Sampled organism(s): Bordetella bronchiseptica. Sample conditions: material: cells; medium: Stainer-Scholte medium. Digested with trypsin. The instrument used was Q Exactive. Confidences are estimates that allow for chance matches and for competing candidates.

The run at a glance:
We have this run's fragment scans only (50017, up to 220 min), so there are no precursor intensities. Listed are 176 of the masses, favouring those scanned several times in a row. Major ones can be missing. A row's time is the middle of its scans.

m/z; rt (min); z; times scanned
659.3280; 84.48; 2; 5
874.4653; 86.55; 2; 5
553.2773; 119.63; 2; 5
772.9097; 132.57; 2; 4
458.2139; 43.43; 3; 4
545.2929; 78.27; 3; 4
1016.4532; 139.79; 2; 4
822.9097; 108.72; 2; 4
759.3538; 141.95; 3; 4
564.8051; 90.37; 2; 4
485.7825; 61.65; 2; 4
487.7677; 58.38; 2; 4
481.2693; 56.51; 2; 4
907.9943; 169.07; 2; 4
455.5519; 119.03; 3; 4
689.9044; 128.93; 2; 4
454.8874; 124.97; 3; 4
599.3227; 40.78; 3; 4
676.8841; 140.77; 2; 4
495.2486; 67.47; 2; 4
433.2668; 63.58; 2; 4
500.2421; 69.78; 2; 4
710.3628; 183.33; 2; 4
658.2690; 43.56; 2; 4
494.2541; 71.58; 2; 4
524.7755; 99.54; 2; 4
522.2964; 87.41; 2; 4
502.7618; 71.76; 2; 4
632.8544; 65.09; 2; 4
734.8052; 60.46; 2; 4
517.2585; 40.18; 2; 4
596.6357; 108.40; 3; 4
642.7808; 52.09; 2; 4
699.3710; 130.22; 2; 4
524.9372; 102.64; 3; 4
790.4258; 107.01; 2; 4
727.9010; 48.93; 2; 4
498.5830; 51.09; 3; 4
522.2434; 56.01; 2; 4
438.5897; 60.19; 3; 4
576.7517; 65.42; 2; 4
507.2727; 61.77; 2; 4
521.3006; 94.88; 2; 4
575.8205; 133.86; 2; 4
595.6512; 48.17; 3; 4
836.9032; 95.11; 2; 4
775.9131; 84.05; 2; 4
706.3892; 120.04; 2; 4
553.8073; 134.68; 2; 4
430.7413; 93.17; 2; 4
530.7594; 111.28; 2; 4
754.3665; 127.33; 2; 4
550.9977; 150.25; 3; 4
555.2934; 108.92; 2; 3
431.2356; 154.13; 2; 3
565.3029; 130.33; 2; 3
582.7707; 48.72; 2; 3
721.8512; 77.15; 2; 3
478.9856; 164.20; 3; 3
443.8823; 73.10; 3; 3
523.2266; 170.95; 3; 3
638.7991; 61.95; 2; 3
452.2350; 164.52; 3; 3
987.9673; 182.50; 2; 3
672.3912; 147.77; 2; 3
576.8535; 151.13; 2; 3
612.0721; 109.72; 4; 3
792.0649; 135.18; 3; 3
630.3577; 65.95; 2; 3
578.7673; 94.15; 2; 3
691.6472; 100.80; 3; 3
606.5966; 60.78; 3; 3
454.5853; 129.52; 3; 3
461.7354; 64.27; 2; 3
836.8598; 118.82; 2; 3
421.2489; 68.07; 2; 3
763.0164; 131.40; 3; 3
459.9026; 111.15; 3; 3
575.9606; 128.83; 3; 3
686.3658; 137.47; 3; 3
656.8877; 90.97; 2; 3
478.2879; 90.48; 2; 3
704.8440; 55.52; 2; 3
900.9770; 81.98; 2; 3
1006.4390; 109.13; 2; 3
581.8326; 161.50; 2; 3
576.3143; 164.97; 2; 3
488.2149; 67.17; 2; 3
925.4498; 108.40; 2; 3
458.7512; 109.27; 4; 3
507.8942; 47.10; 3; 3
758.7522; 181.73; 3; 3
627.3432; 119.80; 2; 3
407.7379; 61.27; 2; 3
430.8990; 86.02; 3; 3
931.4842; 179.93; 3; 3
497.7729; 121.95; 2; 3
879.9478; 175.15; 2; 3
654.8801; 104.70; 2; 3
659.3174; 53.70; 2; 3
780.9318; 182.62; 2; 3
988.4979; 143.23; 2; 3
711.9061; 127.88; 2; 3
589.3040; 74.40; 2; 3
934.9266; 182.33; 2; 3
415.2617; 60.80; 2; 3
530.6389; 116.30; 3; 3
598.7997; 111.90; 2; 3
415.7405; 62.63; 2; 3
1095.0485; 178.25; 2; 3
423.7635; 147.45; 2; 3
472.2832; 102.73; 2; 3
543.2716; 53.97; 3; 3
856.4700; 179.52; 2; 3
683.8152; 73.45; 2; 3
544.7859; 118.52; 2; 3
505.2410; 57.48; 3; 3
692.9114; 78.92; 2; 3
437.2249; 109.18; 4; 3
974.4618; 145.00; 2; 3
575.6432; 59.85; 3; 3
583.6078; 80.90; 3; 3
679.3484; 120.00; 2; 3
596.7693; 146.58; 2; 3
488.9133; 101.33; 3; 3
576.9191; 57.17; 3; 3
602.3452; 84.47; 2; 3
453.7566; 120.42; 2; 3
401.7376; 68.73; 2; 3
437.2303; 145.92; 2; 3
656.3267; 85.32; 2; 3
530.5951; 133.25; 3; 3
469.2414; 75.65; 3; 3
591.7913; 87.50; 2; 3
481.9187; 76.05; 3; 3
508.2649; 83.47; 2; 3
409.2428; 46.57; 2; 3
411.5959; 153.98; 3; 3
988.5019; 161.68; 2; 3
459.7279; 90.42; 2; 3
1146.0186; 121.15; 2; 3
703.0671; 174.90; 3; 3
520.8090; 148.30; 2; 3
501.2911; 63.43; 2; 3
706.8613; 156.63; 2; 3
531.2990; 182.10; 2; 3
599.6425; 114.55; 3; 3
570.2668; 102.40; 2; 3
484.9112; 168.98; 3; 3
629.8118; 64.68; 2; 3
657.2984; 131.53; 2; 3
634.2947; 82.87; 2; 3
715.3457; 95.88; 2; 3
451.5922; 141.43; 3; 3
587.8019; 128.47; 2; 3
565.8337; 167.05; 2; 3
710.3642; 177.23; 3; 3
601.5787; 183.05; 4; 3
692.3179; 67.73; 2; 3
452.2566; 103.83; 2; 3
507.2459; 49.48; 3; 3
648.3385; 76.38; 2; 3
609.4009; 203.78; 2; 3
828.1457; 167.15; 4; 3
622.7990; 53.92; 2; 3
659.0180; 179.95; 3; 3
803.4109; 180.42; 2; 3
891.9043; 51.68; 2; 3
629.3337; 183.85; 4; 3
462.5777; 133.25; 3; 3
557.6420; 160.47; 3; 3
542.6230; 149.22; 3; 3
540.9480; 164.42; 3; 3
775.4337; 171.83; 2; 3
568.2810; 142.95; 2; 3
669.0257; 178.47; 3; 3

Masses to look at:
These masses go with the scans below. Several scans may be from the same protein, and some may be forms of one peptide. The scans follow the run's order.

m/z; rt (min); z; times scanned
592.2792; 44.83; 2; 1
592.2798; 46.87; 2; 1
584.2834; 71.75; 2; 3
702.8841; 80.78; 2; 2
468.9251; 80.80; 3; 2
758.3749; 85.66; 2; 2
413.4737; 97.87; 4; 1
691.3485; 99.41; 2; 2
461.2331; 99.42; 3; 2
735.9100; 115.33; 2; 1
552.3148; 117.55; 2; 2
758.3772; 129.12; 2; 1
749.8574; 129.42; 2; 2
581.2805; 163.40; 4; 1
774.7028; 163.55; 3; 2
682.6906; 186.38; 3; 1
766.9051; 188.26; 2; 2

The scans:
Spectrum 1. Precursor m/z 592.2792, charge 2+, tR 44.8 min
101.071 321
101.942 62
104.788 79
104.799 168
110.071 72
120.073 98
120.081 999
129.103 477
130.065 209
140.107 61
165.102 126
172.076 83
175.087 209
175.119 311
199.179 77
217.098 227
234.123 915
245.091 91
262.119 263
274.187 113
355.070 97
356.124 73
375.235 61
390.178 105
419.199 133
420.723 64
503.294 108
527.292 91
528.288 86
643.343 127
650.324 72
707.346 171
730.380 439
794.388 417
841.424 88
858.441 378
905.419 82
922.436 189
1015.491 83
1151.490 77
Peaks accounted for: 175.119 (y(1)); 274.187 (y(2)); 375.235 (y(3)); 503.294 (y(4)); 650.324 (y(5)); 707.346 (y(6)); 794.388 (y(7)); 922.436 (y(8)); 262.119 (b(2)); 390.178 (b(3)); 730.380 (y(7)-CH4SO); 858.441 (y(8)-CH4SO); 905.419 (y(8)-NH3); 245.091 (b(2)-NH3); 234.123 (a(2)); 101.071 (immonium Q); 120.081 (immonium F)
Possible identities:
- NFQSGM(+15.99)QTVR | 0.99

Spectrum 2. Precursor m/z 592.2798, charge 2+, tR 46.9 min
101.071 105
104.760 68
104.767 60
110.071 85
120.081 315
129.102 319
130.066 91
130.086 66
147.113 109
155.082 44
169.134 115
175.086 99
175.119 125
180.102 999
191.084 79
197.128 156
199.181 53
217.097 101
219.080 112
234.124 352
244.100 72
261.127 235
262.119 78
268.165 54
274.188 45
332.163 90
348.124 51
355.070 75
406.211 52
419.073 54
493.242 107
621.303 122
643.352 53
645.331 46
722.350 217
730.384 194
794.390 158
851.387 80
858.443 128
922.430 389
Peaks accounted for: 147.113 (y(1)); 406.211 (y(3)); 493.242 (y(4)); 621.303 (y(6)); 722.350 (y(7)); 851.387 (y(8)); 922.430 (y(9)); 261.127 (b(2)); 332.163 (b(3)); 129.102 (y(1)-H2O); 130.086 (y(1)-NH3); 197.128 (b(2)-CH4SO); 268.165 (b(3)-CH4SO); 348.124 (int. M(+15.99)AE)
Possible identities:
- IM(+15.99)AETGASC(+57.02)VK with an M+1 precursor | 0.90

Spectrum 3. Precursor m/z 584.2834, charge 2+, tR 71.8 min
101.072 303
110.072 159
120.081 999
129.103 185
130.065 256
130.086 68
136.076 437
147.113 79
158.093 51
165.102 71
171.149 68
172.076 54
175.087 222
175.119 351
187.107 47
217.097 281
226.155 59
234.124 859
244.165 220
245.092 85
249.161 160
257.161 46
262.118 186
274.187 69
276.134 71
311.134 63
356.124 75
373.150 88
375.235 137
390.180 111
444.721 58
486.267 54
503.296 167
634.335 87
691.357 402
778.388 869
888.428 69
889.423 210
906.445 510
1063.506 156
Against scan 1, this peptide measures about 15.99 Da lighter. The peaks in common include scan 1's b(2), b(3), y(1), y(2), y(3) and y(4). Shifted by that mass: scan 1's y(5) to 634.335, y(6) to 691.357, y(7) to 778.388, y(8) to 906.445.
Peaks accounted for: 175.119 (y(1)); 274.187 (y(2)); 375.235 (y(3)); 503.296 (y(4)); 634.335 (y(5)); 691.357 (y(6)); 778.388 (y(7)); 906.445 (y(8)); 262.118 (b(2)); 390.180 (b(3)); 158.093 (y(1)-NH3); 257.161 (y(2)-NH3); 486.267 (y(4)-NH3); 888.428 (y(8)-H2O); 889.423 (y(8)-NH3); 444.721 (y(8)-H2O++); 245.092 (b(2)-NH3); 373.150 (b(3)-NH3); 234.124 (a(2)); 276.134 (int. FQ); 101.072 (immonium Q); 120.081 (immonium F)
Possible identities:
- NFQSGMQTVR | 0.99

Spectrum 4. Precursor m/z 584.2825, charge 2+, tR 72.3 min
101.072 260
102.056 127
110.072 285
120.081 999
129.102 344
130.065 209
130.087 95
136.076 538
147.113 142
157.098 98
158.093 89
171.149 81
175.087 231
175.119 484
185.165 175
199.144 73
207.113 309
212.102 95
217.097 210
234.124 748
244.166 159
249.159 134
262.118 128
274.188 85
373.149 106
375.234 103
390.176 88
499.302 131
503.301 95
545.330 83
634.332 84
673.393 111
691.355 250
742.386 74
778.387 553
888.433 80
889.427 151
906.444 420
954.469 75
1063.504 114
The same precursor as scan 3. Recurring here: that scan's b(3), y(1), y(2), y(3), y(5), y(6), y(7) and y(8).
Peaks accounted for: 175.119 (y(1)); 274.188 (y(2)); 375.234 (y(3)); 634.332 (y(5)); 691.355 (y(6)); 778.387 (y(7)); 906.444 (y(8)); 262.118 (b(2)); 390.176 (b(3)); 158.093 (y(1)-NH3); 888.433 (y(8)-H2O); 889.427 (y(8)-NH3); 373.149 (b(3)-NH3); 234.124 (a(2)); 101.072 (immonium Q); 120.081 (immonium F)
Possible identities:
- NFQSGMQTVR | 0.99

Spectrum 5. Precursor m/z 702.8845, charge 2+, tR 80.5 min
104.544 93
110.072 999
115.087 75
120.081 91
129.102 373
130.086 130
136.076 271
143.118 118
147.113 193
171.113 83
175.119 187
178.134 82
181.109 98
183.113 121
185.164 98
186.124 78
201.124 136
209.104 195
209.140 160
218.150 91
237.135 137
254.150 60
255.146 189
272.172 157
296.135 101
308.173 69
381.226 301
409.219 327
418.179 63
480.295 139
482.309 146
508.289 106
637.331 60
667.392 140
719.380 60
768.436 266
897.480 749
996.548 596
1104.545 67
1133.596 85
Peaks accounted for: 175.119 (y(1)); 272.172 (y(2)); 482.309 (y(4)); 667.392 (y(6)); 768.436 (y(7)); 897.480 (y(8)); 996.548 (y(9)); 201.124 (b(2)); 409.219 (b(4)); 508.289 (b(5)); 637.331 (b(6)); 1133.596 (b(11)); 255.146 (y(2)-NH3); 183.113 (b(2)-H2O); 254.150 (b(3)-H2O); 381.226 (a(4)); 480.295 (a(5)); 181.109 (int. AH-CO); 209.104 (int. AH); 209.140 (int. HV-CO); 237.135 (int. HV); 296.135 (int. SAH); 308.173 (int. AHV); 110.072 (immonium H)
Possible identities:
- LSAHVETGQPLPR | 0.99

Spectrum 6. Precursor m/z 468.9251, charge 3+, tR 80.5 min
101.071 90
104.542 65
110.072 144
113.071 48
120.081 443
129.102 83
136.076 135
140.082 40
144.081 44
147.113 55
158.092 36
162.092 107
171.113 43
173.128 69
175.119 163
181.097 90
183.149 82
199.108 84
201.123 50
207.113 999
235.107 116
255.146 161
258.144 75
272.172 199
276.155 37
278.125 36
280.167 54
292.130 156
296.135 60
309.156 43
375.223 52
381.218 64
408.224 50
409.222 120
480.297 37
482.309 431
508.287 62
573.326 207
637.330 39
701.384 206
The same neutral mass as scan 5, in a different charge state and at about the same time. Recurring here: scan 5's b(2), b(4), b(5), b(6), y(1), y(2) and y(4).
Peaks accounted for: 175.119 (y(1)); 272.172 (y(2)); 482.309 (y(4)); 201.123 (b(2)); 409.222 (b(4)); 508.287 (b(5)); 637.330 (b(6)); 158.092 (y(1)-NH3); 255.146 (y(2)-NH3); 173.128 (a(2)); 480.297 (a(5)); 278.125 (int. SAH-H2O); 296.135 (int. SAH); 101.071 (immonium Q); 110.072 (immonium H)
Possible identities:
- LSAHVETGQPLPR | 0.99

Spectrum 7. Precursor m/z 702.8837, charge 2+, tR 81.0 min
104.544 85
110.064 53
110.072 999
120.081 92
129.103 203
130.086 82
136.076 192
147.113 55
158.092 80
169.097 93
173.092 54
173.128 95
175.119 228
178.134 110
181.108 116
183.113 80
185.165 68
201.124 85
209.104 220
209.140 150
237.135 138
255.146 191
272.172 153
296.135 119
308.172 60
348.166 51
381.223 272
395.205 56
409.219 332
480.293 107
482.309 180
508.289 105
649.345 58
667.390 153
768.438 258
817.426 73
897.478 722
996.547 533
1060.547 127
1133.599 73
Same neutral mass as scan 6, in a different charge state. Recurring here: that scan's b(2), b(4), b(5), y(1), y(2) and y(4).
Peaks accounted for: 175.119 (y(1)); 272.172 (y(2)); 482.309 (y(4)); 667.390 (y(6)); 768.438 (y(7)); 897.478 (y(8)); 996.547 (y(9)); 201.124 (b(2)); 409.219 (b(4)); 508.289 (b(5)); 1133.599 (b(11)); 158.092 (y(1)-NH3); 255.146 (y(2)-NH3); 183.113 (b(2)-H2O); 173.128 (a(2)); 381.223 (a(4)); 480.293 (a(5)); 181.108 (int. AH-CO); 209.104 (int. AH); 209.140 (int. HV-CO); 237.135 (int. HV); 296.135 (int. SAH); 308.172 (int. AHV); 395.205 (int. SAHV); 110.072 (immonium H)
Possible identities:
- LSAHVETGQPLPR | 0.99

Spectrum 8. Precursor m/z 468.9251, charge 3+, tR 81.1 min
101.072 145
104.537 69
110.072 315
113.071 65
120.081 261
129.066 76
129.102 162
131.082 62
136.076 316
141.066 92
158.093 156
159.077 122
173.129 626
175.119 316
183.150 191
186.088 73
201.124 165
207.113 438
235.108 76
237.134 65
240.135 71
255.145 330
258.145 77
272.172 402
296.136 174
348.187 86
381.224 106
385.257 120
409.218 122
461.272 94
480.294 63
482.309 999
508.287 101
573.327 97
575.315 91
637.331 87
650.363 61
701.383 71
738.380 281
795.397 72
Same precursor as scan 6. Recurring here: that scan's b(2), b(4), b(5), b(6), y(1), y(2) and y(4).
Peaks accounted for: 175.119 (y(1)); 272.172 (y(2)); 385.257 (y(3)); 482.309 (y(4)); 201.124 (b(2)); 409.218 (b(4)); 508.287 (b(5)); 637.331 (b(6)); 738.380 (b(7)); 795.397 (b(8)); 158.093 (y(1)-NH3); 255.145 (y(2)-NH3); 650.363 (y(6)-NH3); 173.129 (a(2)); 381.224 (a(4)); 480.294 (a(5)); 131.082 (int. SA-CO); 141.066 (int. SA-H2O); 159.077 (int. SA); 186.088 (int. GQ); 237.134 (int. HV); 296.136 (int. SAH); 101.072 (immonium Q); 110.072 (immonium H)
Possible identities:
- LSAHVETGQPLPR | 0.99

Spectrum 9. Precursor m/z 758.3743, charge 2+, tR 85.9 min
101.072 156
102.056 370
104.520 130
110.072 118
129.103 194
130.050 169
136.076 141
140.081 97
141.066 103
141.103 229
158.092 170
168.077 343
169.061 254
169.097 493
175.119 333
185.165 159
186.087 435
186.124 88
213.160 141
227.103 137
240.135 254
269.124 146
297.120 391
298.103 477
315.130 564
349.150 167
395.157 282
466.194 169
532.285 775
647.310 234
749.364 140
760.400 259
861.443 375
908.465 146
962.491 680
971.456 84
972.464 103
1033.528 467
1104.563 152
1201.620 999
Peaks accounted for: 175.119 (y(1)); 532.285 (y(6)); 647.310 (y(7)); 760.400 (y(8)); 861.443 (y(9)); 962.491 (y(10)); 1033.528 (y(11)); 1104.563 (y(12)); 1201.620 (y(13)); 186.087 (b(2)); 315.130 (b(3)); 168.077 (b(2)-H2O); 169.061 (b(2)-NH3); 297.120 (b(3)-H2O); 298.103 (b(3)-NH3); 395.157 (b(4)-NH3); 466.194 (b(5)-NH3); 101.072 (a(1)); 158.092 (a(2)); 749.364 (parent-H2O++); 141.103 (int. PA-CO); 169.097 (int. PA); 227.103 (int. EP); 240.135 (int. PAA); 102.056 (immonium E)
Possible identities:
- QGEPAATTLDGATGAR | 0.99

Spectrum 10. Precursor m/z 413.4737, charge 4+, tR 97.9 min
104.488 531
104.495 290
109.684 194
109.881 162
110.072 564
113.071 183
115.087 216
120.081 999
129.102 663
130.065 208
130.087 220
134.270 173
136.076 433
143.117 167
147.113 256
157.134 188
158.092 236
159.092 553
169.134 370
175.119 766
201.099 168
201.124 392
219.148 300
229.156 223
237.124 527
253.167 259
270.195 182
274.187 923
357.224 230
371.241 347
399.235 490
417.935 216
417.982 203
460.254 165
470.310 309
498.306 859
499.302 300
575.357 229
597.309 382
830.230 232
Peaks accounted for: 175.119 (y(1)); 274.187 (y(2)); 460.254 (y(4)); 597.309 (y(5)); 270.195 (b(2)); 399.235 (b(3)); 498.306 (b(4)); 158.092 (y(1)-NH3); 253.167 (b(2)-NH3); 371.241 (a(3)); 470.310 (a(4)); 110.072 (immonium H); 159.092 (immonium W)
Possible identities:
- LREVPVSSWHADVR | 0.99

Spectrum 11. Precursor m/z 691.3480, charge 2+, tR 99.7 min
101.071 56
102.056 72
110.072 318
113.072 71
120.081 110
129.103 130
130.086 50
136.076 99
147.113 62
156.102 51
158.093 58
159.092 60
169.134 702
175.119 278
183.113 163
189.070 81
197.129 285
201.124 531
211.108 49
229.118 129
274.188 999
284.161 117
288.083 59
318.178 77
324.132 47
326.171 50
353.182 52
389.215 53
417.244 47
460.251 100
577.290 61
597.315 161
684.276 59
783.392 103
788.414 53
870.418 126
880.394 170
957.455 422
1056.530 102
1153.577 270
Against scan 10, this peptide measures about 269.18 Da lighter. Recurring here: that scan's y(1), y(2), y(4) and y(5). Moved by the same mass: that scan's b(4) to 229.118 (b(2) here).
Peaks accounted for: 175.119 (y(1)); 274.188 (y(2)); 389.215 (y(3)); 460.251 (y(4)); 597.315 (y(5)); 783.392 (y(6)); 870.418 (y(7)); 957.455 (y(8)); 1056.530 (y(9)); 1153.577 (y(10)); 577.290 (y(10)++); 229.118 (b(2)); 326.171 (b(3)); 158.093 (y(1)-NH3); 211.108 (b(2)-H2O); 102.056 (a(1)); 201.124 (a(2)); 169.134 (int. VP-CO); 197.129 (int. VP); 284.161 (int. PVS); 324.132 (int. HAD); 110.072 (immonium H); 159.092 (immonium W)
Possible identities:
- EVPVSSWHADVR | 0.99

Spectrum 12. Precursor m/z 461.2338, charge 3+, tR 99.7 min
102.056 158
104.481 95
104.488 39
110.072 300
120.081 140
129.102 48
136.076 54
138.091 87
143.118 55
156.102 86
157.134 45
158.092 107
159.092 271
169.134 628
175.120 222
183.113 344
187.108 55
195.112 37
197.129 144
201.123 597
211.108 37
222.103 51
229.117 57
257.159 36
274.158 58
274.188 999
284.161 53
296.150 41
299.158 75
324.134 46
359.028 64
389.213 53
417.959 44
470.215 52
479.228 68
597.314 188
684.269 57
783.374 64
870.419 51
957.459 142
The same neutral mass as scan 11, at another charge and at about the same time. Shared peaks include that scan's b(2), y(1), y(2), y(3), y(5), y(6), y(7) and y(8).
Peaks accounted for: 175.120 (y(1)); 274.188 (y(2)); 389.213 (y(3)); 195.112 (y(3)++); 597.314 (y(5)); 299.158 (y(5)++); 783.374 (y(6)); 870.419 (y(7)); 957.459 (y(8)); 479.228 (y(8)++); 229.117 (b(2)); 158.092 (y(1)-NH3); 257.159 (y(2)-NH3); 211.108 (b(2)-H2O); 102.056 (a(1)); 201.123 (a(2)); 169.134 (int. VP-CO); 187.108 (int. VS); 197.129 (int. VP); 284.161 (int. PVS); 110.072 (immonium H); 159.092 (immonium W)
Possible identities:
- EVPVSSWHADVR | 0.99

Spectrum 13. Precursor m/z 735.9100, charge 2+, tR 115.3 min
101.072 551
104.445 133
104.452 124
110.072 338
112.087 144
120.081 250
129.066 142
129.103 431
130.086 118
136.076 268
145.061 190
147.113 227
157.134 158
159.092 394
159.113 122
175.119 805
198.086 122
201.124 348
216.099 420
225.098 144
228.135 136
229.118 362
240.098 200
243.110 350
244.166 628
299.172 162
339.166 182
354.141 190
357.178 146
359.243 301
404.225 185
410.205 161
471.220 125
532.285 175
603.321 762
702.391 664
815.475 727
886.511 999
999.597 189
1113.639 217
Peaks accounted for: 175.119 (y(1)); 404.225 (y(3)); 532.285 (y(4)); 603.321 (y(5)); 702.391 (y(6)); 815.475 (y(7)); 886.511 (y(8)); 999.597 (y(9)); 1113.639 (y(10)); 229.118 (b(2)); 357.178 (b(3)); 471.220 (b(4)); 339.166 (b(3)-H2O); 201.124 (a(2)); 228.135 (int. NL); 243.110 (int. QN); 299.172 (int. NLA); 101.072 (immonium Q); 112.087 (immonium R-NH3)
Possible identities:
- VEQNLALVAQTQR with an M+1 precursor | 0.90

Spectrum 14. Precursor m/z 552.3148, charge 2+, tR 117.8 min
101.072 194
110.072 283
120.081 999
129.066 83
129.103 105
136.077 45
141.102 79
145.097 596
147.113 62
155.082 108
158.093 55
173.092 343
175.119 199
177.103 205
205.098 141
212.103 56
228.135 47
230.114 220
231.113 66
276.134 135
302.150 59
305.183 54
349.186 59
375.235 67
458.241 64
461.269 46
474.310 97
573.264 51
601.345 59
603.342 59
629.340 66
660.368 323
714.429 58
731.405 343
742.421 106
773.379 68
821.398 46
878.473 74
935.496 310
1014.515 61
Peaks accounted for: -
Possible identities: no peptide assigned

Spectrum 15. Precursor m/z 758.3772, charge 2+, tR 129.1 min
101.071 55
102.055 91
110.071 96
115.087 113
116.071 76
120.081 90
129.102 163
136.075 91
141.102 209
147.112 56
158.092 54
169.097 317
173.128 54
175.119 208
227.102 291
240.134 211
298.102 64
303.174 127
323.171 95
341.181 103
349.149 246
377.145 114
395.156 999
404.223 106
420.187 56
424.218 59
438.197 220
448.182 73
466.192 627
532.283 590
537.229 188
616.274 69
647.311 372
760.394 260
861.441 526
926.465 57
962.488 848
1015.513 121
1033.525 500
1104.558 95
Same precursor as scan 9, but 43 min later. Shared peaks include that scan's y(1), y(6), y(7), y(8), y(9), y(10), y(11) and y(12).
Peaks accounted for: 175.119 (y(1)); 303.174 (y(3)); 404.223 (y(4)); 532.283 (y(6)); 647.311 (y(7)); 760.394 (y(8)); 861.441 (y(9)); 962.488 (y(10)); 1033.525 (y(11)); 1104.558 (y(12)); 1015.513 (y(11)-H2O); 298.102 (b(3)-NH3); 395.156 (b(4)-NH3); 466.192 (b(5)-NH3); 537.229 (b(6)-NH3); 101.071 (a(1)); 158.092 (a(2)); 141.102 (int. PA-CO); 169.097 (int. PA); 227.102 (int. EP); 240.134 (int. PAA); 341.181 (int. PAAT); 102.055 (immonium E)
Possible identities:
- QGEPAATTLDGATGAR | 0.99

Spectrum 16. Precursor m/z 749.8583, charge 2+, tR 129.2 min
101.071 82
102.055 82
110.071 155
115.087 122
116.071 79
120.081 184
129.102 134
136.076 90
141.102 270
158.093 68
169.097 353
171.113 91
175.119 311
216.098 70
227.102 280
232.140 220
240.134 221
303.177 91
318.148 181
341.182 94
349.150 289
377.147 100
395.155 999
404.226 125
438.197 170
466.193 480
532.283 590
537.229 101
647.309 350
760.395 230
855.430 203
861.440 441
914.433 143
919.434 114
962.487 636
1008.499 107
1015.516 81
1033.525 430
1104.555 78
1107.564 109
Compared with scan 9, the neutral mass is about 17.03 Da lighter. Recurring here: scan 9's y(1), y(6), y(7), y(8), y(9), y(10), y(11) and y(12).
Peaks accounted for: 175.119 (y(1)); 303.177 (y(3)); 404.226 (y(4)); 532.283 (y(6)); 647.309 (y(7)); 760.395 (y(8)); 861.440 (y(9)); 962.487 (y(10)); 1033.525 (y(11)); 1104.555 (y(12)); 395.155 (b(4)); 466.193 (b(5)); 537.229 (b(6)); 158.093 (y(1)-NH3); 1015.516 (y(11)-H2O); 377.147 (b(4)-H2O); 438.197 (a(5)); 141.102 (int. PA-CO); 169.097 (int. PA); 227.102 (int. EP); 240.134 (int. PAA); 341.182 (int. PAAT); 101.071 (immonium Q); 102.055 (immonium E)
Possible identities:
- (-17.03)-QGEPAATTLDGATGAR | 0.95

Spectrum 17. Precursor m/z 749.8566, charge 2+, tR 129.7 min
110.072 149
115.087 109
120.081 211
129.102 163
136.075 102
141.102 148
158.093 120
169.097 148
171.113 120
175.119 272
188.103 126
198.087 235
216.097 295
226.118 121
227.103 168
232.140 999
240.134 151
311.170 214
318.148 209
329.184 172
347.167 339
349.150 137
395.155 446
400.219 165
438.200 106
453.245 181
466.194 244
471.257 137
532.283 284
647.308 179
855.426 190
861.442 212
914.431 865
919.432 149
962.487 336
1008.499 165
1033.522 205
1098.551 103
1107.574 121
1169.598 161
Same precursor as scan 16. Shared peaks include scan 16's b(4), b(5), y(1), y(6), y(7), y(9), y(10) and y(11).
Peaks accounted for: 175.119 (y(1)); 532.283 (y(6)); 647.308 (y(7)); 861.442 (y(9)); 962.487 (y(10)); 1033.522 (y(11)); 395.155 (b(4)); 466.194 (b(5)); 158.093 (y(1)-NH3); 438.200 (a(5)); 240.134 (int. PAA)
Possible identities:
- (-17.03)-QGEPAATTLDGATGAR | 0.90

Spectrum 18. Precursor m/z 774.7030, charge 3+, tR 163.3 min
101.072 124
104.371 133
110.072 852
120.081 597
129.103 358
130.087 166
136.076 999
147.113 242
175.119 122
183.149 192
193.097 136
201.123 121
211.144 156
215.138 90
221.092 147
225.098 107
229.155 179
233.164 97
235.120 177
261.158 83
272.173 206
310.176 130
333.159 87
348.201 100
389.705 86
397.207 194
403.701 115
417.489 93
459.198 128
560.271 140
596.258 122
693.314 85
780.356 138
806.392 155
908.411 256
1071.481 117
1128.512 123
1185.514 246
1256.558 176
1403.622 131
Peaks accounted for: 147.113 (y(1)); 310.176 (y(2)); 397.207 (y(3)); 560.271 (y(4)); 780.356 (y(6)); 908.411 (y(8)); 1071.481 (y(9)); 1128.512 (y(10)); 1185.514 (y(11)); 1256.558 (y(12)); 1403.622 (y(13)); 211.144 (b(2)); 348.201 (b(3)); 806.392 (b(7)); 403.701 (b(7)++); 129.103 (y(1)-H2O); 130.087 (y(1)-NH3); 693.314 (y(13)-H2O++); 183.149 (a(2)); 193.097 (int. GY-CO); 221.092 (int. GY); 225.098 (int. HS); 233.164 (int. LF-CO); 235.120 (int. PH); 261.158 (int. LF); 459.198 (int. HSFS); 110.072 (immonium H); 120.081 (immonium F); 136.076 (immonium Y)
Possible identities:
- LPHSFSHLFAGGYGAGYYSYK | 0.99

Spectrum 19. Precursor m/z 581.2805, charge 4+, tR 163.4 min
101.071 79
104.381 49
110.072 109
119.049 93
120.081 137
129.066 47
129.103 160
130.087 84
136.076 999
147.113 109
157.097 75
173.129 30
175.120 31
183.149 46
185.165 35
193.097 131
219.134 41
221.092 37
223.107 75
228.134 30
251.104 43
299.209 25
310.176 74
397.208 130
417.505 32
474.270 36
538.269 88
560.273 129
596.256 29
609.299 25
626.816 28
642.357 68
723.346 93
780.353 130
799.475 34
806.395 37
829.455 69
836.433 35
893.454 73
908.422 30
The same neutral mass as scan 18, in a different charge state and at about the same time. Shared peaks include that scan's b(7), y(1), y(2), y(3), y(4), y(6) and y(8).
Peaks accounted for: 147.113 (y(1)); 310.176 (y(2)); 397.208 (y(3)); 560.273 (y(4)); 780.353 (y(6)); 908.422 (y(8)); 806.395 (b(7)); 129.103 (y(1)-H2O); 130.087 (y(1)-NH3); 183.149 (a(2)); 101.071 (int. AG-CO); 129.066 (int. AG); 193.097 (int. GY-CO); 221.092 (int. GY); 223.107 (int. YS-CO); 251.104 (int. YS); 110.072 (immonium H); 120.081 (immonium F); 136.076 (immonium Y)
Possible identities:
- LPHSFSHLFAGGYGAGYYSYK | 0.90
Likely interfering peptide: GVLGLNAPM(+15.99)FK, charge 2, m/z 581.82; its peaks: 157.097 (b(2)); 538.269 (y(4)); 723.346 (y(6)); 836.433 (y(7)); 893.454 (y(8))

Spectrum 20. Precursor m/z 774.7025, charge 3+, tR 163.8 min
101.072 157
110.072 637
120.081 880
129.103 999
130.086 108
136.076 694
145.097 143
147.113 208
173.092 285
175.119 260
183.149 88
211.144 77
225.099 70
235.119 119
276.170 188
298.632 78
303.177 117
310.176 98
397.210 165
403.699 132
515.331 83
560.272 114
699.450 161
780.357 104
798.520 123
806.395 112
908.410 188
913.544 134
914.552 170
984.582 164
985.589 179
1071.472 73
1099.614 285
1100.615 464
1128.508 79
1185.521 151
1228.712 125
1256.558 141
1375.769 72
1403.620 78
The same precursor as scan 18. Shared peaks include scan 18's y(4), y(6), y(8), y(9), y(10), y(11), y(12) and y(13).
Peaks accounted for: 147.113 (y(1)); 310.176 (y(2)); 397.210 (y(3)); 560.272 (y(4)); 780.357 (y(6)); 908.410 (y(8)); 1071.472 (y(9)); 1128.508 (y(10)); 1185.521 (y(11)); 1256.558 (y(12)); 1403.620 (y(13)); 211.144 (b(2)); 806.395 (b(7)); 403.699 (b(7)++); 129.103 (y(1)-H2O); 130.086 (y(1)-NH3); 183.149 (a(2)); 225.099 (int. HS); 235.119 (int. PH); 110.072 (immonium H); 120.081 (immonium F); 136.076 (immonium Y)
Possible identities:
- LPHSFSHLFAGGYGAGYYSYK | 0.99

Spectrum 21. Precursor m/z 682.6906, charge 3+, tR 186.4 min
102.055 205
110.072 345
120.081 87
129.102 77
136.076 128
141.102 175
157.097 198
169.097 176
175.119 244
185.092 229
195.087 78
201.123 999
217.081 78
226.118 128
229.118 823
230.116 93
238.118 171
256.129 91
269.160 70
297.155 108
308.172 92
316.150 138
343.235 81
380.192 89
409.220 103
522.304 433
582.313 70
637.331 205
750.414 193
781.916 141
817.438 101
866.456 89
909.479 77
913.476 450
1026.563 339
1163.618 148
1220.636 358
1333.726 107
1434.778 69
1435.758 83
Peaks accounted for: 175.119 (y(1)); 409.220 (y(3)); 522.304 (y(4)); 637.331 (y(5)); 750.414 (y(6)); 913.476 (y(7)); 1026.563 (y(8)); 1163.618 (y(9)); 582.313 (y(9)++); 1220.636 (y(10)); 1333.726 (y(11)); 1434.778 (y(12)); 781.916 (y(14)++); 817.438 (y(15)++); 909.479 (y(17)++); 229.118 (b(2)); 316.150 (b(3)); 201.123 (a(2)); 141.102 (int. PA-CO); 157.097 (int. SP-CO); 169.097 (int. PA); 185.092 (int. SP); 195.087 (int. GH); 217.081 (int. ES); 226.118 (int. PAG); 238.118 (int. SPA-H2O); 256.129 (int. SPA); 297.155 (int. PAGA); 308.172 (int. LGH); 102.055 (immonium E); 110.072 (immonium H); 136.076 (immonium Y)
Possible identities:
- VESPAGATLGHLYLDLYAR | 0.99

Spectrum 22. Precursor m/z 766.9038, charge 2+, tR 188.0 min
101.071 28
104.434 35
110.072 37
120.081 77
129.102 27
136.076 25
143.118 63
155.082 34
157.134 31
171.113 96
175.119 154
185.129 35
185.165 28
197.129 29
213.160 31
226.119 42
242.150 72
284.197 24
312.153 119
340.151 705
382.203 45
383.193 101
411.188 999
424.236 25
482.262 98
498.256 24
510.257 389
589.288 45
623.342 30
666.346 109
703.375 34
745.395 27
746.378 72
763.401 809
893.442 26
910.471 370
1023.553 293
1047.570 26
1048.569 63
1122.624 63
Peaks accounted for: 175.119 (y(1)); 498.256 (y(3)); 666.346 (y(5)); 763.401 (y(6)); 382.203 (y(6)++); 910.471 (y(7)); 1023.553 (y(8)); 1122.624 (y(9)); 340.151 (b(3)); 411.188 (b(4)); 510.257 (b(5)); 623.342 (b(6)); 746.378 (y(6)-NH3); 893.442 (y(7)-NH3); 312.153 (a(3)); 383.193 (a(4)); 482.262 (a(5)); 143.118 (int. VA-CO); 171.113 (int. VA); 185.165 (int. VL-CO); 213.160 (int. VL); 284.197 (int. AVL); 589.288 (int. PPAWH); 101.071 (immonium Q); 110.072 (immonium H); 120.081 (immonium F)
Possible identities:
- (-17.03)-QEVAVLFPPAWHR | 0.99

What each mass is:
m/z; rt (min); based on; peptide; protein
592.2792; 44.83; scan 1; NFQSGM(+15.99)QTVR; oligopeptidase A (A0ABR4RG06)
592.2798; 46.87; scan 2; IM(+15.99)AETGASC(+57.02)VK with an M+1 precursor; panB
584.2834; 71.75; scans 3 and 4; NFQSGMQTVR; oligopeptidase A (A0ABR4RG06)
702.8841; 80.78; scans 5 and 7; LSAHVETGQPLPR; oligopeptidase A (A0ABR4RG06)
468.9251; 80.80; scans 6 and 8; LSAHVETGQPLPR; oligopeptidase A (A0ABR4RG06)
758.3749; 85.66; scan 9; QGEPAATTLDGATGAR; oligopeptidase A (A0ABR4RG06)
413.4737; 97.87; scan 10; LREVPVSSWHADVR; oligopeptidase A (A0ABR4RG06)
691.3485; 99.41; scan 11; EVPVSSWHADVR; oligopeptidase A (A0ABR4RG06)
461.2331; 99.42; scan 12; EVPVSSWHADVR; oligopeptidase A (A0ABR4RG06)
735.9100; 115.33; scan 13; VEQNLALVAQTQR with an M+1 precursor; smc
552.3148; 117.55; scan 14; unknown; -
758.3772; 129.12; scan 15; QGEPAATTLDGATGAR; oligopeptidase A (A0ABR4RG06)
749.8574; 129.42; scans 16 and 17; (-17.03)-QGEPAATTLDGATGAR; oligopeptidase A (A0ABR4RG06)
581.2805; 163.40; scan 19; LPHSFSHLFAGGYGAGYYSYK; oligopeptidase A (A0ABR4RG06)
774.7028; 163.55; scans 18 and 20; LPHSFSHLFAGGYGAGYYSYK; oligopeptidase A (A0ABR4RG06)
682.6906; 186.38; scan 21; VESPAGATLGHLYLDLYAR; oligopeptidase A (A0ABR4RG06)
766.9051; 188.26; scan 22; (-17.03)-QEVAVLFPPAWHR; oligopeptidase A (A0ABR4RG06)

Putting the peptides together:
- Scans 1, 3, 4, 5, 6, 7, 8, 9, 10, 11, 12, 15, 16, 17, 18, 19, 20, 21 and 22: 8 peptides of oligopeptidase A (L490_2331, A0ABR4RG06). These scans cover residues 378-391, 395-413, 516-528, 539-548, 580-613 and 632-647 of its 686 residues.